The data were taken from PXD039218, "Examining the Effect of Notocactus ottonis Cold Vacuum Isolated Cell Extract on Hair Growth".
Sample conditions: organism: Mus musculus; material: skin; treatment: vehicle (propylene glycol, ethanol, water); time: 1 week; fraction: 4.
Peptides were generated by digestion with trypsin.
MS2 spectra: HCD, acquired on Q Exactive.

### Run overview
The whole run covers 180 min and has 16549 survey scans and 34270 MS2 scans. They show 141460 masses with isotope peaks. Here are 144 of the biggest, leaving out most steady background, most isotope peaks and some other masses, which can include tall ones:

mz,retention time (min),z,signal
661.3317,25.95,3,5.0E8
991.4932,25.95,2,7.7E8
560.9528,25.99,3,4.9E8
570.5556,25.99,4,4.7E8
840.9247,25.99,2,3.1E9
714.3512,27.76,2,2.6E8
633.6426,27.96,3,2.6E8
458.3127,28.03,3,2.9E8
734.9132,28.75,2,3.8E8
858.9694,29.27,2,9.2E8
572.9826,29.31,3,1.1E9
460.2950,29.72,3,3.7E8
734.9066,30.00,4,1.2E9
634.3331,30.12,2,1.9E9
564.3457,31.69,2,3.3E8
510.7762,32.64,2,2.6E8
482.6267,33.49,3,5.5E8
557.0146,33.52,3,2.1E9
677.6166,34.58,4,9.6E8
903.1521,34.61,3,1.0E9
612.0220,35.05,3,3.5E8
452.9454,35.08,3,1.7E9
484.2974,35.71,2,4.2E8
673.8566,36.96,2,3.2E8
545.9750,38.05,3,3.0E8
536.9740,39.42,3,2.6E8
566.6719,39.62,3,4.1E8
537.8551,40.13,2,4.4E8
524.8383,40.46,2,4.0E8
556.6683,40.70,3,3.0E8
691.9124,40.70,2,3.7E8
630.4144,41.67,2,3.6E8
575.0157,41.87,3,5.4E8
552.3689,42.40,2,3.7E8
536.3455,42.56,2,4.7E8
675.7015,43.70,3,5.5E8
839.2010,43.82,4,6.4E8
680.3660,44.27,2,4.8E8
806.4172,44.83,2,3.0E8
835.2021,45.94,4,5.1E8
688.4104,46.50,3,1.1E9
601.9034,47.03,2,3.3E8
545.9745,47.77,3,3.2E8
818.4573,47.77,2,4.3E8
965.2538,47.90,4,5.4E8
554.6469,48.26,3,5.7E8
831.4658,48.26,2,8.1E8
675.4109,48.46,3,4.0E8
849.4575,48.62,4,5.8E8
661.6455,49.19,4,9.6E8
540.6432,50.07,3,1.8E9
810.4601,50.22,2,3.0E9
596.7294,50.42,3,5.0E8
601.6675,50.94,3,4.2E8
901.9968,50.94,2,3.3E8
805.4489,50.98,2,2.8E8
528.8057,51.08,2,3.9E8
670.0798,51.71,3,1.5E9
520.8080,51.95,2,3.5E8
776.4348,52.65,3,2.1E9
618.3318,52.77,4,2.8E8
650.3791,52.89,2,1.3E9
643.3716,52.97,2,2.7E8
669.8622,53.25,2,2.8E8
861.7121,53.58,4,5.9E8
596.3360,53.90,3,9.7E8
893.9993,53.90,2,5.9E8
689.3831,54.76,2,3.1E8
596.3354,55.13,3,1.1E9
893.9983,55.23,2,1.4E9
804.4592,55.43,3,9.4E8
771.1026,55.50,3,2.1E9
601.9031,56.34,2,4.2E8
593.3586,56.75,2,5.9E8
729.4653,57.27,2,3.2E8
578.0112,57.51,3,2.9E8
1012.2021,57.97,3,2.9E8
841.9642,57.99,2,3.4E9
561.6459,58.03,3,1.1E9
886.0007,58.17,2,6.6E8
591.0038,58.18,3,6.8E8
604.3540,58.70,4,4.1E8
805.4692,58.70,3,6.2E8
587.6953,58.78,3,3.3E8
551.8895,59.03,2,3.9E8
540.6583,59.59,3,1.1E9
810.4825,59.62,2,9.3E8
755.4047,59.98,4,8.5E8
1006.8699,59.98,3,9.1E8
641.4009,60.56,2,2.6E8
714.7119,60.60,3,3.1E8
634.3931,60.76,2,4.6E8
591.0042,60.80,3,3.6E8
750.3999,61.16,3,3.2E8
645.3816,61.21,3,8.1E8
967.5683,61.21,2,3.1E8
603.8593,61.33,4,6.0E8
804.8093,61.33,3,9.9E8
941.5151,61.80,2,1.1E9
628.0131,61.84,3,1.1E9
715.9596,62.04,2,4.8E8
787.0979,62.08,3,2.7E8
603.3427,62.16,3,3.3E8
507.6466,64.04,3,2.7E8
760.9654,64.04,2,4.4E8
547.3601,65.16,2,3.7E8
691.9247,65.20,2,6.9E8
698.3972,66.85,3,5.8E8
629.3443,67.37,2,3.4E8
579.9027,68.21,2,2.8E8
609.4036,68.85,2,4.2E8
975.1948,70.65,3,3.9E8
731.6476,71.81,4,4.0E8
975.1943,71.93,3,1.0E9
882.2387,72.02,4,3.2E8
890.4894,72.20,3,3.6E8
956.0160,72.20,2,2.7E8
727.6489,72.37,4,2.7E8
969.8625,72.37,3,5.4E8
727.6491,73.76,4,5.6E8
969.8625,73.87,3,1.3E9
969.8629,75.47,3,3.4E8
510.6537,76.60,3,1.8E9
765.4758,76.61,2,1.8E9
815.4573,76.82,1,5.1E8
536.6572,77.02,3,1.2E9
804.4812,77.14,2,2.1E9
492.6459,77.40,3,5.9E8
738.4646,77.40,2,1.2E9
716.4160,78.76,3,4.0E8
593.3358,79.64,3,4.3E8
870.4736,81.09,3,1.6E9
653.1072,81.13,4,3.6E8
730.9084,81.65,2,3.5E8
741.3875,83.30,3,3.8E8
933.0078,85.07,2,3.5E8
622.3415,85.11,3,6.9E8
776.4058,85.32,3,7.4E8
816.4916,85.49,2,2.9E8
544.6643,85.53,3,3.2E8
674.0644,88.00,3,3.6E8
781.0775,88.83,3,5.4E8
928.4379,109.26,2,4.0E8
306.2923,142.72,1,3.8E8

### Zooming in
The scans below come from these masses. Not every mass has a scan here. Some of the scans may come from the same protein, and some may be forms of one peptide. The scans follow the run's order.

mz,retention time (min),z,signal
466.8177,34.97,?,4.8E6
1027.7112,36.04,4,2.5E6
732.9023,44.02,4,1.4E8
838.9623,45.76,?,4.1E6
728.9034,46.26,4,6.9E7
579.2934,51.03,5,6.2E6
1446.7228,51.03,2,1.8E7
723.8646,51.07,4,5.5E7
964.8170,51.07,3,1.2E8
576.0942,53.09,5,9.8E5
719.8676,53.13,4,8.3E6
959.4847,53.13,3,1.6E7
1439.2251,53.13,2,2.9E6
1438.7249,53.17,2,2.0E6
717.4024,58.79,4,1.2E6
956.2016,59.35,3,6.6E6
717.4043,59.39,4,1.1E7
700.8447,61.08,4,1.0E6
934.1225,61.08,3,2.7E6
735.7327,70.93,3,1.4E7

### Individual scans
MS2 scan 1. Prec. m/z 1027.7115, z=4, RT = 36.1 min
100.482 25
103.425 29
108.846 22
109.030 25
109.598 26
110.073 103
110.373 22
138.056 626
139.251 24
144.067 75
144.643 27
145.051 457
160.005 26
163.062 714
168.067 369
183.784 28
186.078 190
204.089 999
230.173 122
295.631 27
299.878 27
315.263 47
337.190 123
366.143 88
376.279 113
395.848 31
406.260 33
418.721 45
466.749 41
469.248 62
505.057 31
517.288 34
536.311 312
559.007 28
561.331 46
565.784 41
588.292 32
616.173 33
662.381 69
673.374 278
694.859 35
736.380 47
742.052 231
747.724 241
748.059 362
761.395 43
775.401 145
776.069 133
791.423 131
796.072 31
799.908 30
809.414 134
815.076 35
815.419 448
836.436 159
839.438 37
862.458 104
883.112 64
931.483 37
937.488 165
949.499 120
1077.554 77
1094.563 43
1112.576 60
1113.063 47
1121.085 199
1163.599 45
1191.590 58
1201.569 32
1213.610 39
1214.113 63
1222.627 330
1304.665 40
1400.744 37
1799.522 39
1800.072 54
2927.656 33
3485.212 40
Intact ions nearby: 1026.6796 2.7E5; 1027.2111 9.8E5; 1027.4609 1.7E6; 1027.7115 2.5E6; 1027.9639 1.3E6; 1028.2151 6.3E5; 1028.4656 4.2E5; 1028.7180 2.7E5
Peptide call: [TMT6plex]-LMSTEASQN[Glycan:HexNAc6Hex4]ITYHC[Carbamidomethyl]K[TMT6plex]
Confidence in the match: probable, 90%
Source protein: Collagen alpha-1(I) chain (Col1a1, P11087, Mus musculus)
Peak assignments: {"HexNAc oxonium": 204.089, "HexNAc fragment oxonium": 138.056, "Y1+++": 815.419, "HexNAc-2H2O oxonium": 168.067, "Y0+++ isotope": 748.059, "Y1++": 1222.627, "y2": 536.311, "y3": 673.374, "Y0+++": 747.724, "Y0++": 1121.085, "HexNAc-H2O oxonium": 186.078, "y5": 937.488, "y4": 836.436, "b5": 791.423, "y3++": 337.190, "cleaved tag": 230.173, "b7": 949.499, "y1": 376.279, "b6": 862.458, "immonium H": 110.073, "HexHexNAc oxonium": 366.143, "b8": 1077.554, "HexNAc fragment oxonium": 144.067, "b4": 662.381, "Y2+++": 883.112, "y5++": 469.248, "b9": 1191.590, "a1": 315.263, "b3": 561.331, "a9": 1163.599, "y4++": 418.721, "b7-H2O": 931.483}

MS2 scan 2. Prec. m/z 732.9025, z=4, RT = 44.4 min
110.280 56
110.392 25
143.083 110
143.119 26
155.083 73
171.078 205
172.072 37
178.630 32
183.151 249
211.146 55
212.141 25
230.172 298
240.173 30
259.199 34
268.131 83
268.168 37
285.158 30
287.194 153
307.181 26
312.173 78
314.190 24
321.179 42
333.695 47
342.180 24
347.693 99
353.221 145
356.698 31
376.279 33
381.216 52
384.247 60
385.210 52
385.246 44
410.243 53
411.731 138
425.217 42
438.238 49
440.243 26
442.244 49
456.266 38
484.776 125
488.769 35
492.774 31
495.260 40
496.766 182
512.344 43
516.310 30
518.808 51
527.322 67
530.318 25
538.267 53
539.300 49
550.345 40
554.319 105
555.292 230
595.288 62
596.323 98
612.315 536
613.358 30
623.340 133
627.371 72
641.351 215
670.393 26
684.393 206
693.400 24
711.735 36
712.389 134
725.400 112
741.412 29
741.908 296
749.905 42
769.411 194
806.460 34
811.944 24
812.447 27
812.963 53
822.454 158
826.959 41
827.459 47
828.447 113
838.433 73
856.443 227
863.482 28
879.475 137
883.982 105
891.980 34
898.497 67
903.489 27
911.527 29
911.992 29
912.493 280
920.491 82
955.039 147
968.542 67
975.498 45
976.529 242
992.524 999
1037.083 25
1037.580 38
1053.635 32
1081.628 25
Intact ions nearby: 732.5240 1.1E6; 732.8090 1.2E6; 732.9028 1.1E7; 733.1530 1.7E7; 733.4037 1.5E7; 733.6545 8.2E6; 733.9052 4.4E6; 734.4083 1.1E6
Peptide call: [TMT6plex]-GPP[Oxidation]GSAGSPGK[TMT6plex]DGLNGLP[Oxidation]GPIGP[Oxidation]P[Oxidation]GPR
Confidence in the match: likely, 70%
Next best: something else - unlikely, 30%
Source protein: Collagen alpha-1(I) chain (Col1a1, P11087, Mus musculus), if the peptide is right
Peak assignments: {"y10": 992.524, "y6": 612.315, "cleaved tag": 230.172, "b12++": 741.908, "b16++": 912.493, "int(PI-CO)": 183.151, "y5": 555.292, "b8": 856.443, "b5": 641.351, "b11++": 684.393, "int(P[Oxidation]G)": 171.078, "b7": 769.411, "y10++": 496.766, "y8": 822.454, "b1": 287.194, "y8++": 411.731, "y9": 879.475, "b6": 712.389, "b5-H2O": 623.340, "a8": 828.447, "y7": 725.400, "int(P[Oxidation]G-CO)": 143.083, "b4": 554.319, "b15++": 883.982, "int(PP[Oxidation]G)": 268.131, "y3-NH3": 312.173, "int(PG)": 155.083, "b8-H2O": 838.433, "int(PGK[TMT6plex]D)": 627.371, "y6-NH3": 595.288, "b2": 384.247, "int(PI)": 211.146, "y5-NH3": 538.267, "int(LP[Oxidation]GP)": 381.216, "y4": 442.244, "int(P[Oxidation]GPIG)": 438.238, "b14++ isotope": 827.459, "y10-NH3": 975.498, "int(PGK[TMT6plex])": 512.344, "y4-NH3": 425.217, "b14++": 826.959, "y19++ isotope": 1037.580, "int(NG)": 172.072, "int(GPI)": 268.168, "a1": 259.199, "int(GLN)": 285.158, "a5": 613.358, "a7": 741.412, "b16-H2O++": 903.489, "y9++": 440.243, "y19++": 1037.083, "int(GK[TMT6plex]D)": 530.318, "int(GLNG)": 342.180}

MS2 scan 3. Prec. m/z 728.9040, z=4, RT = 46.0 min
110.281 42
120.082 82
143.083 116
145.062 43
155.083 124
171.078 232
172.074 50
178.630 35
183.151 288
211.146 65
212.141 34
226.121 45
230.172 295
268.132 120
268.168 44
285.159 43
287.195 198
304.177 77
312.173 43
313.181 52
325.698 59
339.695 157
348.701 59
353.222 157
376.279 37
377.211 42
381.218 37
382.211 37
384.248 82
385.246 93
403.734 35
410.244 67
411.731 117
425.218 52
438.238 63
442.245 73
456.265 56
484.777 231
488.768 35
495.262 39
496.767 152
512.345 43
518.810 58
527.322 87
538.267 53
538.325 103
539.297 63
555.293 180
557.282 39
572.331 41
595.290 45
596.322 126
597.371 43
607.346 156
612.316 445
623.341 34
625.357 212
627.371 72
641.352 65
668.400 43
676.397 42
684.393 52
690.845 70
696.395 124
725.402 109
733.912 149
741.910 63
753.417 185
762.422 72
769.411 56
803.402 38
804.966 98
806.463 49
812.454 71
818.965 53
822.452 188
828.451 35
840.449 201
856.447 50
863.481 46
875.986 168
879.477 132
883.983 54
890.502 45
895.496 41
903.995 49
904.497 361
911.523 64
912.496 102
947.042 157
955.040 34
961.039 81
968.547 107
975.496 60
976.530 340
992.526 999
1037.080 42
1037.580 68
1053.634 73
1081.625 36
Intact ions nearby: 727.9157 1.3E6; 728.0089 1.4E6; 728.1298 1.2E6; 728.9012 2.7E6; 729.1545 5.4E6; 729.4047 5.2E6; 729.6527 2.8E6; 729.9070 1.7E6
Peptide call: [TMT6plex]-GPPGSAGSPGK[TMT6plex]DGLNGLP[Oxidation]GPIGP[Oxidation]P[Oxidation]GPR
Confidence in the match: likely, 70%
Next best: something else - unlikely, 30%
Source protein: Collagen alpha-1(I) chain (Col1a1, P11087, Mus musculus), if the peptide is right
Peak assignments: {"y10": 992.526, "y6": 612.316, "b16++": 904.497, "cleaved tag": 230.172, "int(PI-CO)": 183.151, "int(P[Oxidation]G)": 171.078, "b5": 625.357, "b8": 840.449, "b1": 287.195, "y8": 822.452, "b7": 753.417, "y5": 555.293, "b15++": 875.986, "b5-H2O": 607.346, "y10++": 496.767, "b12++": 733.912, "y9": 879.477, "b6": 696.395, "int(PG)": 155.083, "int(P[Oxidation]GP)": 268.132, "y8++": 411.731, "int(P[Oxidation]G-CO)": 143.083, "y7": 725.402, "b4": 538.325, "b2": 384.248, "b17++": 961.039, "y4": 442.245, "int(PGK[TMT6plex]D)": 627.371, "b13++": 762.422, "a8": 812.454, "y19++ isotope": 1037.580, "int(PI)": 211.146, "int(P[Oxidation]GPIG)": 438.238, "y10-NH3": 975.496, "b14++": 818.965, "y5-NH3": 538.267, "y4-NH3": 425.218, "int(PGK[TMT6plex]DG)": 684.393, "int(NG)": 172.074, "y6-NH3": 595.290, "int(GPI)": 268.168, "a6": 668.400, "y3-NH3": 312.173, "int(GS)": 145.062, "int(GLN)": 285.159, "int(PGK[TMT6plex])": 512.345, "y19++": 1037.080, "b11++": 676.397, "b16-H2O++": 895.496, "int(LP[Oxidation]GP)": 381.218}

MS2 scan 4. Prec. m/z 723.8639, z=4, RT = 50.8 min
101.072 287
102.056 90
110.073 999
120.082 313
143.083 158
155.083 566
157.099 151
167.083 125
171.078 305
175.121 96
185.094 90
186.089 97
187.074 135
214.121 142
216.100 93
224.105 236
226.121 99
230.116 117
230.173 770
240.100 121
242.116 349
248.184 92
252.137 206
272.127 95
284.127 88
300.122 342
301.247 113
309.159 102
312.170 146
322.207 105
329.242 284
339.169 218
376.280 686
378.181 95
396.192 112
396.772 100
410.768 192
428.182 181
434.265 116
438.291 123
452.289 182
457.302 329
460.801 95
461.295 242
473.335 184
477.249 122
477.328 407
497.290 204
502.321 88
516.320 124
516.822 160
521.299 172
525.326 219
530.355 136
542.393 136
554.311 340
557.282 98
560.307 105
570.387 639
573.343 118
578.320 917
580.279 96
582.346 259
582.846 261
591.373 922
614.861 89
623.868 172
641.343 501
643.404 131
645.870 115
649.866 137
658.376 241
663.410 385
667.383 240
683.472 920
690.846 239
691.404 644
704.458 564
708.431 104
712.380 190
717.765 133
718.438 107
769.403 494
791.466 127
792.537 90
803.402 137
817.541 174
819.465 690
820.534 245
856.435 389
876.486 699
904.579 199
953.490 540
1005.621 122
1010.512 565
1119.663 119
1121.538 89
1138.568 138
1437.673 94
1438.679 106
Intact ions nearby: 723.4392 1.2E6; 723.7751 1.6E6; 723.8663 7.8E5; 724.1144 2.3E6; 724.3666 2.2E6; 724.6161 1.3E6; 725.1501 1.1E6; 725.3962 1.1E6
Peptide call: [TMT6plex]-GFSGLQGPPGSPGSP[Oxidation]GEQGPSGASGPAGPR
Confidence in the match: unlikely, 30%
Next best: [TMT6plex]-GFSGLQGPP[Oxidation]GSPGSPGEQGPSGASGPAGPR - unlikely, 20%; [TMT6plex]-GFSGLQGPPGSP[Oxidation]GSPGEQGPSGASGPAGPR - unlikely, 20%; something else - unlikely, 30%
Source protein: Collagen alpha-1(I) chain (Col1a1, P11087, Mus musculus), if the peptide is right
Peak assignments, taking the likeliest candidate: {"b4": 578.320, "cleaved tag": 230.173, "b7": 876.486, "b6": 819.465, "b5": 691.404, "y12": 1010.512, "y11": 953.490, "y7": 641.343, "y9": 769.403, "y10": 856.435, "a5": 663.410, "int(PGS)": 242.116, "int(P[Oxidation]GE)": 300.122, "y6": 554.311, "immonium F": 120.082, "immonium Q": 101.072, "int(PGS-H2O)": 224.105, "int(PPGS)": 339.169, "int(GPP)": 252.137, "y5": 497.290, "y8": 712.380, "int(P[Oxidation]GEQ)": 428.182, "b3": 521.299, "y3-NH3": 312.170, "y13": 1138.568, "a6": 791.466, "y11++": 477.249, "b2": 434.265, "int(PGSPG)": 396.192, "b4-H2O": 560.307, "int(GPPG)": 309.159, "int(GPA)": 226.121, "y1": 175.121, "int(SGA)": 216.100, "immonium E": 102.056, "y13-NH3": 1121.538}

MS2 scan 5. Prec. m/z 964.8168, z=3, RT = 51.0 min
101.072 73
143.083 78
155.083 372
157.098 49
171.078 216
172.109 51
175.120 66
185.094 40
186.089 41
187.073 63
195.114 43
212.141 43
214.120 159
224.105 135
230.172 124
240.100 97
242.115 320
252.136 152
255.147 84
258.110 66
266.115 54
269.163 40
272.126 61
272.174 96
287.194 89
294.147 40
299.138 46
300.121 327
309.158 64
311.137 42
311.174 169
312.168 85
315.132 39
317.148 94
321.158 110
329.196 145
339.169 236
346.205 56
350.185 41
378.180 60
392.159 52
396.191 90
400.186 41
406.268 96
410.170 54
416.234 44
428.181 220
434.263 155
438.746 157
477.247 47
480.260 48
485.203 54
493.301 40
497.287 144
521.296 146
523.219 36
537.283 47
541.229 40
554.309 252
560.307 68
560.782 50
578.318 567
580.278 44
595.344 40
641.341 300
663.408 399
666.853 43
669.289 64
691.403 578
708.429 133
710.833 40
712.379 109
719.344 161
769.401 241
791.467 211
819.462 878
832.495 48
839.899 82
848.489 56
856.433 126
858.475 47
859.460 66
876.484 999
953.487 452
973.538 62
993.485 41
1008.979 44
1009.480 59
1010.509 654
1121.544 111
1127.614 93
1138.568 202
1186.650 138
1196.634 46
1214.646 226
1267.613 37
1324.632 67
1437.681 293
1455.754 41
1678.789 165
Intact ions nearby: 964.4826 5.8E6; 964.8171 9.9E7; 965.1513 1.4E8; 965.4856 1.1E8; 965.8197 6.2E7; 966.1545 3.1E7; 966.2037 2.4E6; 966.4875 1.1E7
Peptide call: [TMT6plex]-GFSGLQGPPGSPGSP[Oxidation]GEQGPSGASGPAGPR
Confidence in the match: probable, 90%
Source protein: Collagen alpha-1(I) chain (Col1a1, P11087, Mus musculus)
Peak assignments: {"b7": 876.484, "b6": 819.462, "y12": 1010.509, "b5": 691.403, "b4": 578.318, "y11": 953.487, "a5": 663.408, "int(GP)": 155.083, "int(P[Oxidation]GE)": 300.121, "int(PGS)": 242.115, "y7": 641.341, "y16": 1437.681, "y6": 554.309, "y9": 769.401, "int(PPGS)": 339.169, "b11": 1214.646, "int(P[Oxidation]GEQ)": 428.181, "int(P[Oxidation]G)": 171.078, "a6": 791.467, "y13": 1138.568, "y19": 1678.789, "y16++": 719.344, "b2": 434.263, "int(GPP)": 252.136, "b3": 521.296, "y3": 329.196, "y5": 497.287, "a11": 1186.650, "int(PGS-H2O)": 224.105, "y10": 856.433, "cleaved tag": 230.172, "y13-NH3": 1121.544, "y8": 712.379, "int(EQ-H2O)": 240.100, "a2": 406.268, "y2": 272.174, "b10": 1127.614, "int(PGSPG)": 396.191, "b1": 287.194, "y3-NH3": 312.168, "y2-NH3": 255.147, "y19++": 839.899, "int(P[Oxidation]G-CO)": 143.083, "immonium Q": 101.072, "b4-H2O": 560.307, "y15": 1324.632, "int(EQ)": 258.110, "y1": 175.120, "b7-NH3": 859.460, "int(GPPG)": 309.158, "int(GE)": 187.073, "b8": 973.538, "y23++ isotope": 1009.480, "a7": 848.489, "int(P[Oxidation]GEQG)": 485.203, "y13-H2O++": 560.782, "int(SP-CO)": 157.098, "y5-NH3": 480.260, "y11++": 477.247, "y6-NH3": 537.283, "b7-H2O": 858.475, "int(GSPG)": 299.138, "b11-H2O": 1196.634, "y23++": 1008.979, "int(PP)": 195.114, "y12-NH3": 993.485, "int(QG)": 186.089, "int(PSGAS)": 400.186, "b14": 1455.754, "int(PGSP[Oxidation]GE)": 541.229, "int(SP)": 185.094, "y16-NH3++": 710.833, "a3": 493.301, "int(GEQ)": 315.132, "y14": 1267.613}

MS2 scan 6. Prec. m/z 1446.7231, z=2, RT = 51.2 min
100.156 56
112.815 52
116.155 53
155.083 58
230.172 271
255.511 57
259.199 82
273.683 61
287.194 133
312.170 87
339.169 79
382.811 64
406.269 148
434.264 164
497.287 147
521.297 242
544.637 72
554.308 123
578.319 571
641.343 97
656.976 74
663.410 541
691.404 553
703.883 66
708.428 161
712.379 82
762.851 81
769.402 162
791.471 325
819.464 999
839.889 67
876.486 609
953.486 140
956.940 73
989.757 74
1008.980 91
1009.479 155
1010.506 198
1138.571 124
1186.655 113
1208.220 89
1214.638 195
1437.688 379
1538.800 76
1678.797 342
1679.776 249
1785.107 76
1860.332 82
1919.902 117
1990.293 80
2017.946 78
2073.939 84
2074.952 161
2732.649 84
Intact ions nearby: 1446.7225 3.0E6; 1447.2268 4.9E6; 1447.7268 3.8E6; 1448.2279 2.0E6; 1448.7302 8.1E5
The same neutral mass as scan 5, at another charge and at about the same time. Recurring here: that scan's y8, y9, y11, y12, y13, y16, y19 and y23++.
Peptide call: [TMT6plex]-GFSGLQGPPGSPGSP[Oxidation]GEQGPSGASGPAGPR
Confidence in the match: likely, 70%
Next best: something else - unlikely, 30%
Source protein: Collagen alpha-1(I) chain (Col1a1, P11087, Mus musculus), if the peptide is right
Peak assignments: {"b6": 819.464, "b7": 876.486, "b4": 578.319, "b5": 691.404, "a5": 663.410, "y16": 1437.688, "y19": 1678.797, "a6": 791.471, "cleaved tag": 230.172, "b3": 521.297, "y12": 1010.506, "b11": 1214.638, "b2": 434.264, "y9": 769.402, "y23++ isotope": 1009.479, "a2": 406.269, "y5": 497.287, "y11": 953.486, "b1": 287.194, "y13": 1138.571, "y6": 554.308, "y22": 1919.902, "a11": 1186.655, "y7": 641.343, "y23++": 1008.980, "y3-NH3": 312.170, "a1": 259.199, "y8": 712.379, "int(PPGS)": 339.169, "int(GP)": 155.083}

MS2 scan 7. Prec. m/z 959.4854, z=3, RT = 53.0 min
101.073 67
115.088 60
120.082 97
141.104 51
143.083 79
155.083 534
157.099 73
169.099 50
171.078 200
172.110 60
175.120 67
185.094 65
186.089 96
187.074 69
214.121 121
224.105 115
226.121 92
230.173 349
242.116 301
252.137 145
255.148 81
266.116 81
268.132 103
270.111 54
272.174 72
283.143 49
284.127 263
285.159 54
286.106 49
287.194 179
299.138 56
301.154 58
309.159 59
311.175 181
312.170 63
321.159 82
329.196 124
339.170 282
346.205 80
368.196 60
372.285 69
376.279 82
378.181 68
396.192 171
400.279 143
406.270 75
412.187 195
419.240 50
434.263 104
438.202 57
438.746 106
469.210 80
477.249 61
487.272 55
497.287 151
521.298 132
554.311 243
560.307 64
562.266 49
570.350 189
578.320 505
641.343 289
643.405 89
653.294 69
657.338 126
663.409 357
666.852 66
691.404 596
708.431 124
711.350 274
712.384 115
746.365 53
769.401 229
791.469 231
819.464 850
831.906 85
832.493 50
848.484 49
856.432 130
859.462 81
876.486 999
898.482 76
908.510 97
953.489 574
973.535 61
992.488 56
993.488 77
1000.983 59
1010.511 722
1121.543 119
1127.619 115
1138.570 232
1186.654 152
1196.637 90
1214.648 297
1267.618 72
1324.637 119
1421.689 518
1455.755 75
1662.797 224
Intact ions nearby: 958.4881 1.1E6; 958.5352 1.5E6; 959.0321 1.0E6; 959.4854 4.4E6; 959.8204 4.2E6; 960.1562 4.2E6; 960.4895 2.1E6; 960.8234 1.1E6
Against scan 5, the neutral mass is about 15.99 Da lighter. The peaks in common include that scan's y9, y10, y11, y11++, y12, y13, y14 and y15. Moved by the same mass, divided by the ion's charge: scan 5's y16 to 1421.689, y16++ to 711.350, y19 to 1662.797, y19++ to 831.906, y23++ to 1000.983.
Peptide call: [TMT6plex]-GFSGLQGPPGSPGSPGEQGPSGASGPAGPR
Confidence in the match: confident, 99%
Source protein: Collagen alpha-1(I) chain (Col1a1, P11087, Mus musculus)
Peak assignments: {"b7": 876.486, "b6": 819.464, "y12": 1010.511, "b5": 691.404, "y11": 953.489, "int(GP)": 155.083, "y16": 1421.689, "b4": 578.320, "a5": 663.409, "cleaved tag": 230.173, "int(PGS)": 242.116, "b11": 1214.648, "y7": 641.343, "int(PPGS)": 339.170, "y16++": 711.350, "int(PGE)": 284.127, "y6": 554.311, "y13": 1138.570, "a6": 791.469, "y9": 769.401, "y19": 1662.797, "int(PGEQ)": 412.187, "b1": 287.194, "int(PGSPG)": 396.192, "a11": 1186.654, "y5": 497.287, "int(GPP)": 252.137, "b3": 521.298, "y10": 856.432, "y3": 329.196, "y15": 1324.637, "y13-NH3": 1121.543, "b10": 1127.619, "int(PGS-H2O)": 224.105, "y8": 712.384, "b2": 434.263, "immonium F": 120.082, "int(QG)": 186.089, "int(GPA)": 226.121, "b11-H2O": 1196.637, "y19++": 831.906, "y2-NH3": 255.148, "int(PGE-H2O)": 266.116, "b7-NH3": 859.462, "int(PGEQG)": 469.210, "y12-NH3": 993.488, "b14": 1455.755, "a2": 406.270, "int(SP-CO)": 157.099, "y2": 272.174, "y14": 1267.618, "int(GE)": 187.074, "immonium Q": 101.073, "y1": 175.120, "int(SP)": 185.094, "b4-H2O": 560.307, "y3-NH3": 312.170, "b8": 973.535, "y11++": 477.249, "y23++": 1000.983, "int(GPPG)": 309.159, "int(GSPG)": 299.138, "int(PA-CO)": 141.104, "int(PA)": 169.099, "int(QGP)": 283.143}

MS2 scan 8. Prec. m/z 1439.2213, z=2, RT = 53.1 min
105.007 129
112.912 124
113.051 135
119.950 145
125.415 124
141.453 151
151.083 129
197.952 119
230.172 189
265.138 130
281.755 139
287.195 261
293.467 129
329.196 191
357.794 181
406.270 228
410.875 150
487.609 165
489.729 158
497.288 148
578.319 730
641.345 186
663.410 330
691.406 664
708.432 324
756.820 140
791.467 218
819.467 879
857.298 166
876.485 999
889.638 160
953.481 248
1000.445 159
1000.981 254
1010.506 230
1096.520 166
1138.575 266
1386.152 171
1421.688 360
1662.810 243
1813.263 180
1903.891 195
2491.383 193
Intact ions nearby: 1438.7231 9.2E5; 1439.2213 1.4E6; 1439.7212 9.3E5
Peptide call: [TMT6plex]-GFSGLQGPPGSPGSPGEQGPSGASGPAGPR selected as M+1
Confidence in the match: probable, 90%
Source protein: Collagen alpha-1(I) chain (Col1a1, P11087, Mus musculus)
Peak assignments: {"b7": 876.485, "b6": 819.467, "b4": 578.319, "b5": 691.406, "y16": 1421.688, "a5": 663.410, "y13": 1138.575, "b1": 287.195, "y23++": 1000.981, "y11": 953.481, "y19": 1662.810, "y12": 1010.506, "a2": 406.270, "a6": 791.467, "y22": 1903.891, "y3": 329.196, "cleaved tag": 230.172, "y7": 641.345, "y5": 497.288}

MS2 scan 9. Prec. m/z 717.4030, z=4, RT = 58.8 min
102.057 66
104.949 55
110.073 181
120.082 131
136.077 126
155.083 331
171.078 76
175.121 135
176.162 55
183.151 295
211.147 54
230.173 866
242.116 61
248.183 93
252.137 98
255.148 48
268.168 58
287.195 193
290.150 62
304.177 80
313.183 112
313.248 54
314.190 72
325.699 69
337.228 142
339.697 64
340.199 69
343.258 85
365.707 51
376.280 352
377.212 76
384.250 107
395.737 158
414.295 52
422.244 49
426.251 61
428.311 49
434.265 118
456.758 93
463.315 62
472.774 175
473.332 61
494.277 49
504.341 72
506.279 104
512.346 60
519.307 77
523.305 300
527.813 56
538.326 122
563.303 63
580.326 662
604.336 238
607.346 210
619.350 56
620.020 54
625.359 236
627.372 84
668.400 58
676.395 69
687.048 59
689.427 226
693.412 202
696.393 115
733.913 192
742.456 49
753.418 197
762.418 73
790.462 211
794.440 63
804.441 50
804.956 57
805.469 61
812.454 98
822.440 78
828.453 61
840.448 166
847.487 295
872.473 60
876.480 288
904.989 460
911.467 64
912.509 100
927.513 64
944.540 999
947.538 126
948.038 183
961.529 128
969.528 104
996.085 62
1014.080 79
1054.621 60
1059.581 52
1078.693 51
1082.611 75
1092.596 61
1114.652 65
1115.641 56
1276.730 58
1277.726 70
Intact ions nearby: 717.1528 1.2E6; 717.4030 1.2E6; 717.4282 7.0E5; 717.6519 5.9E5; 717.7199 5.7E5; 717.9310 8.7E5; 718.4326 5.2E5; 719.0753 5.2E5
Peptide call: [TMT6plex]-GPPGSAGSPGK[TMT6plex]DGLN[Deamidated]GLPGPIGPPGPR selected as M+1
Confidence in the match: probable, 90%
Source protein: Collagen alpha-1(I) chain (Col1a1, P11087, Mus musculus)
Peak assignments: {"y10": 944.540, "cleaved tag": 230.173, "y6": 580.326, "b16++": 904.989, "int(PG)": 155.083, "y5": 523.305, "y9": 847.487, "int(LP-CO)": 183.151, "b15++": 876.480, "b5": 625.359, "y8": 790.462, "b5-H2O": 607.346, "y7": 693.412, "b7": 753.418, "b1": 287.195, "b12++": 733.913, "y10++": 472.774, "b8": 840.448, "y8++": 395.737, "y1": 175.121, "b17++": 961.529, "b4": 538.326, "b6": 696.393, "b2": 384.250, "y5-NH3": 506.279, "int(PPG)": 252.137, "a8": 812.454, "int(PGK[TMT6plex]D)": 627.372, "b8-H2O": 822.440, "b13++": 762.418, "b11++": 676.395, "y12": 1114.652, "y10-NH3": 927.513, "y6-NH3": 563.303, "y4": 426.251, "int(PGS)": 242.116, "int(PGK[TMT6plex])": 512.346, "int(GLP)": 268.168, "a6": 668.400, "int(LP)": 211.147, "int(PGPIG)": 422.244, "y2-NH3": 255.148}

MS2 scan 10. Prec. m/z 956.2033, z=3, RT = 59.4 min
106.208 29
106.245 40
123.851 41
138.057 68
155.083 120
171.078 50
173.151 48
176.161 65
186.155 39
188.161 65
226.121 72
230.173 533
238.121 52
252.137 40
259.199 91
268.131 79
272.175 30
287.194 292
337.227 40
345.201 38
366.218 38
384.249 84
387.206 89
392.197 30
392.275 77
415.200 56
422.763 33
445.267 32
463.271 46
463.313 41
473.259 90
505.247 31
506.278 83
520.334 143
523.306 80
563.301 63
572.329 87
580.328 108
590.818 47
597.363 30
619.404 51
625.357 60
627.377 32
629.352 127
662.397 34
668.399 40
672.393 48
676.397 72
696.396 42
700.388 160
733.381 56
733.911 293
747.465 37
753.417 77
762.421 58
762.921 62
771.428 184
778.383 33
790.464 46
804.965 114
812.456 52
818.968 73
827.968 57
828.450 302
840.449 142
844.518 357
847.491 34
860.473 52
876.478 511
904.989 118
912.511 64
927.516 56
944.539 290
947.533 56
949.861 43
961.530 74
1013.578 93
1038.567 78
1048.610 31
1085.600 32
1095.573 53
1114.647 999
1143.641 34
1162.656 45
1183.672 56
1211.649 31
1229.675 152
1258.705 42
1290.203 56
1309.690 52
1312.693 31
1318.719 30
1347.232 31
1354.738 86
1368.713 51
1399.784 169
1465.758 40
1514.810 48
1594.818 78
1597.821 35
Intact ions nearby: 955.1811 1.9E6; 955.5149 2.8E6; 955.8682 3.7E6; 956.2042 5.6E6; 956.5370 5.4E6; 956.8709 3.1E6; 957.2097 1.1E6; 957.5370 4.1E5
Peptide call: [TMT6plex]-GPPGSAGSPGK[TMT6plex]DGLN[Deamidated]GLPGPIGPPGPR selected as M+1
Confidence in the match: probable, 90%
Source protein: Collagen alpha-1(I) chain (Col1a1, P11087, Mus musculus)
Peak assignments: {"y12": 1114.647, "cleaved tag": 230.173, "b15++": 876.478, "b12++": 733.911, "b1": 287.194, "y10": 944.539, "y15": 1399.784, "y15++": 700.388, "y13": 1229.675, "b8": 840.449, "int(PG)": 155.083, "b16++": 904.989, "y6": 580.328, "y19++": 1013.578, "a1": 259.199, "b2": 384.249, "y5-NH3": 506.278, "y5": 523.306, "b19++": 1038.567, "b7": 753.417, "b17++": 961.530, "b14++": 818.968, "b11++": 676.397, "y6-NH3": 563.301, "b13++ isotope": 762.921, "b5": 625.357, "b13++": 762.421, "y26++": 1290.203, "y10-NH3": 927.516, "y26+++": 860.473, "a8": 812.456, "y16": 1514.810, "y8": 790.464, "prec-H2O+++": 949.861, "b6": 696.396, "int(PPG)": 252.137, "a6": 668.399, "b21++": 1143.641, "y9": 847.491, "y21++": 1085.600, "int(PGK[TMT6plex]D)": 627.377, "a5": 597.363, "y2": 272.175}

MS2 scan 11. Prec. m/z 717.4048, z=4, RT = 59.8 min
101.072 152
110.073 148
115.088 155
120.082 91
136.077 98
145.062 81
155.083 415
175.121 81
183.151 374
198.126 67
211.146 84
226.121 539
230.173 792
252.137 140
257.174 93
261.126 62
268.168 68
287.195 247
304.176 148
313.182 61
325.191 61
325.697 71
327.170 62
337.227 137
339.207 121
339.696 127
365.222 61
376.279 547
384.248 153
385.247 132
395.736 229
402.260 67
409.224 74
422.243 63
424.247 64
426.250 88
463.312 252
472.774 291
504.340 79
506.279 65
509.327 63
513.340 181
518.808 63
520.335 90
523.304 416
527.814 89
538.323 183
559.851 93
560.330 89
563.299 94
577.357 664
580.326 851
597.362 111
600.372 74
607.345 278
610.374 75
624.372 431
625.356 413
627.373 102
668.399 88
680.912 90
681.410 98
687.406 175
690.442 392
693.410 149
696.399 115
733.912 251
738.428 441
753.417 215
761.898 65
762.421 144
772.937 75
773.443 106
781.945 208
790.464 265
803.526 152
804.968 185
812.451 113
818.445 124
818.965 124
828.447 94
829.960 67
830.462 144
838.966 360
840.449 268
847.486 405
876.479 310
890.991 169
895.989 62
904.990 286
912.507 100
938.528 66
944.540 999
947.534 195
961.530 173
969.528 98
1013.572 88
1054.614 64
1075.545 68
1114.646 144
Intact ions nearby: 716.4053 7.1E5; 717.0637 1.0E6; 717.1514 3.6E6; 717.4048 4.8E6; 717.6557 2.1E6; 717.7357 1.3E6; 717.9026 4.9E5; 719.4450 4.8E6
Peptide call: [TMT6plex]-GPPGSAGSPGK[TMT6plex]DGLN[Deamidated]GLPGPIGPPGPR selected as M+1
Confidence in the match: probable, 90%
Source protein: Collagen alpha-1(I) chain (Col1a1, P11087, Mus musculus)
Peak assignments: {"y10": 944.540, "y6": 580.326, "cleaved tag": 230.173, "y5": 523.304, "int(PG)": 155.083, "b5": 625.356, "y9": 847.486, "int(LP-CO)": 183.151, "b15++": 876.479, "y10++": 472.774, "b16++": 904.990, "b5-H2O": 607.345, "b8": 840.449, "y8": 790.464, "b12++": 733.912, "b1": 287.195, "y8++": 395.736, "b7": 753.417, "b4": 538.323, "b17++": 961.530, "b2": 384.248, "y7": 693.410, "y12": 1114.646, "b13++": 762.421, "y9-NH3": 830.462, "int(PPG)": 252.137, "b14++": 818.965, "b6": 696.399, "a8": 812.451, "a5": 597.362, "y8-NH3": 773.443, "int(PGK[TMT6plex]D)": 627.373, "y6-NH3": 563.299, "y4": 426.250, "y19++": 1013.572, "a6": 668.399, "int(LP)": 211.146, "y1": 175.121, "int(GS)": 145.062, "y4-NH3": 409.224, "int(GLP)": 268.168, "y5-NH3": 506.279, "y9++": 424.247, "int(PGPIG)": 422.243, "b16-H2O++": 895.989, "int(GLPG)": 325.191, "int(LPGP)": 365.222}

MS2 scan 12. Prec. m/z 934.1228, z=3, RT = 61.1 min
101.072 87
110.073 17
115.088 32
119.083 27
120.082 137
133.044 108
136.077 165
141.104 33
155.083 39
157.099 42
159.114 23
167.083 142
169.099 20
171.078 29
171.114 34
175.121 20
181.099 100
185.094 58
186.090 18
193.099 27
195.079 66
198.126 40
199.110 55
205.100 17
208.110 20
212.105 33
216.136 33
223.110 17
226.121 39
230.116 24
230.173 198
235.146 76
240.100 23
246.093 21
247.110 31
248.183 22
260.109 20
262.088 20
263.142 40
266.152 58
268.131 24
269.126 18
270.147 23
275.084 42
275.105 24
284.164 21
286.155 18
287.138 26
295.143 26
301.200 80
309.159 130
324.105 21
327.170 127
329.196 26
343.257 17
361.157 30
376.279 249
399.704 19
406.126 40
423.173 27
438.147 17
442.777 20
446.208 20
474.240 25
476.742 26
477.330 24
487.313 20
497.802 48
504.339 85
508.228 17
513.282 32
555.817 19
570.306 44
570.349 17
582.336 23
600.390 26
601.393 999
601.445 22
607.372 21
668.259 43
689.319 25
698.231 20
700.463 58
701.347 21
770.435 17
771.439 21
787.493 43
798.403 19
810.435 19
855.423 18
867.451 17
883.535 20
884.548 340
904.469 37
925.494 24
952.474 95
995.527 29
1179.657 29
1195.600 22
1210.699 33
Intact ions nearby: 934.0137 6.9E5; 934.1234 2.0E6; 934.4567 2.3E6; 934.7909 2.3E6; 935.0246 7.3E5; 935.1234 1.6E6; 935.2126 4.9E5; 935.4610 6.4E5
Peptide call: VYC[Carbamidomethyl]NMETGQTC[Carbamidomethyl]VFPTQPSVPQK[TMT6plex]
Confidence in the match: probable, 90%
Source protein: Collagen alpha-1(I) chain (Col1a1, P11087, Mus musculus)
Peak assignments: {"y3": 601.393, "y6": 884.548, "y1": 376.279, "cleaved tag": 230.173, "immonium Y": 136.077, "int(PS-H2O)": 167.083, "immonium F": 120.082, "int(PTQ-H2O)": 309.159, "int(PTQ)": 327.170, "immonium C(cam)": 133.044, "int(PT-H2O)": 181.099, "immonium Q": 101.072, "y2": 504.339, "y3++": 301.200, "a2": 235.146, "int(PSV-H2O)": 266.152, "int(PS)": 185.094, "y4": 700.463, "int(PT)": 199.110, "y7-H2O++": 497.802, "b5": 668.259, "y5": 787.493, "int(C[Carbamidomethyl]N)": 275.084, "int(PS-CO)": 157.099, "int(C[Carbamidomethyl]NM)": 406.126, "int(QP-CO)": 198.126, "b2": 263.142, "int(QP)": 226.121, "int(PT-CO)": 171.114, "int(QT-H2O)": 212.105, "y9": 1210.699, "int(TC[Carbamidomethyl]V)": 361.157, "b3": 423.173, "int(TGQ)": 287.138, "int(FPTQ)": 474.240, "int(QT)": 230.116, "int(NM)": 246.093, "int(YC[Carbamidomethyl])": 324.105, "int(PSV)": 284.164, "y6++": 442.777, "int(TC[Carbamidomethyl])": 262.088, "int(C[Carbamidomethyl]V)": 260.109, "y2-NH3": 487.313, "int(TGQ-H2O)": 269.126, "int(GQ)": 186.090, "int(TC[Carbamidomethyl]VF)": 508.228, "int(YC[Carbamidomethyl]N)": 438.147}

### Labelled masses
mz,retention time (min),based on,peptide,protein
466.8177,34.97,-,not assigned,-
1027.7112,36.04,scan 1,[TMT6plex]-LMSTEASQN[Glycan:HexNAc6Hex4]ITYHC[Carbamidomethyl]K[TMT6plex],Col1a1
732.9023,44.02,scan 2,[TMT6plex]-GPP[Oxidation]GSAGSPGK[TMT6plex]DGLNGLP[Oxidation]GPIGP[Oxidation]P[Oxidation]GPR (uncertain),"Col1a1, if the peptide is right"
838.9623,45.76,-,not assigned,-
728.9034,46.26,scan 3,[TMT6plex]-GPPGSAGSPGK[TMT6plex]DGLNGLP[Oxidation]GPIGP[Oxidation]P[Oxidation]GPR (uncertain),"Col1a1, if the peptide is right"
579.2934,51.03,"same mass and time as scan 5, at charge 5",[TMT6plex]-GFSGLQGPPGSPGSP[Oxidation]GEQGPSGASGPAGPR,Col1a1
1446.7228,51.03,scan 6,[TMT6plex]-GFSGLQGPPGSPGSP[Oxidation]GEQGPSGASGPAGPR (uncertain),"Col1a1, if the peptide is right"
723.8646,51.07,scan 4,[TMT6plex]-GFSGLQGPPGSPGSP[Oxidation]GEQGPSGASGPAGPR (only a guess),"Col1a1, if the peptide is right"
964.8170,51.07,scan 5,[TMT6plex]-GFSGLQGPPGSPGSP[Oxidation]GEQGPSGASGPAGPR,Col1a1
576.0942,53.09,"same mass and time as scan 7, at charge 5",[TMT6plex]-GFSGLQGPPGSPGSPGEQGPSGASGPAGPR,Col1a1
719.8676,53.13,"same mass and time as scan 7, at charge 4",[TMT6plex]-GFSGLQGPPGSPGSPGEQGPSGASGPAGPR,Col1a1
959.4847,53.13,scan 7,[TMT6plex]-GFSGLQGPPGSPGSPGEQGPSGASGPAGPR,Col1a1
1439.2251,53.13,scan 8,[TMT6plex]-GFSGLQGPPGSPGSPGEQGPSGASGPAGPR selected as M+1,Col1a1
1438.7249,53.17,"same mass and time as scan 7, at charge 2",[TMT6plex]-GFSGLQGPPGSPGSPGEQGPSGASGPAGPR,Col1a1
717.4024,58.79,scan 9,[TMT6plex]-GPPGSAGSPGK[TMT6plex]DGLN[Deamidated]GLPGPIGPPGPR selected as M+1,Col1a1
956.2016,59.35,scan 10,[TMT6plex]-GPPGSAGSPGK[TMT6plex]DGLN[Deamidated]GLPGPIGPPGPR selected as M+1,Col1a1
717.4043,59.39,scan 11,[TMT6plex]-GPPGSAGSPGK[TMT6plex]DGLN[Deamidated]GLPGPIGPPGPR selected as M+1,Col1a1
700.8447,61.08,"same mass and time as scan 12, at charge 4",VYC[Carbamidomethyl]NMETGQTC[Carbamidomethyl]VFPTQPSVPQK[TMT6plex],Col1a1
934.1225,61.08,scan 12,VYC[Carbamidomethyl]NMETGQTC[Carbamidomethyl]VFPTQPSVPQK[TMT6plex],Col1a1
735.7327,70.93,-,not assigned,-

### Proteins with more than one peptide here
- Scans 1, 5, 7, 8, 9, 10, 11 and 12: 4 peptides of Collagen alpha-1(I) chain (Col1a1, P11087, Mus musculus). These scans cover residues 1101-1157, 1278-1299 and 1346-1360 of its 1453 residues. Scans 2, 3, 4 and 6 may belong here too.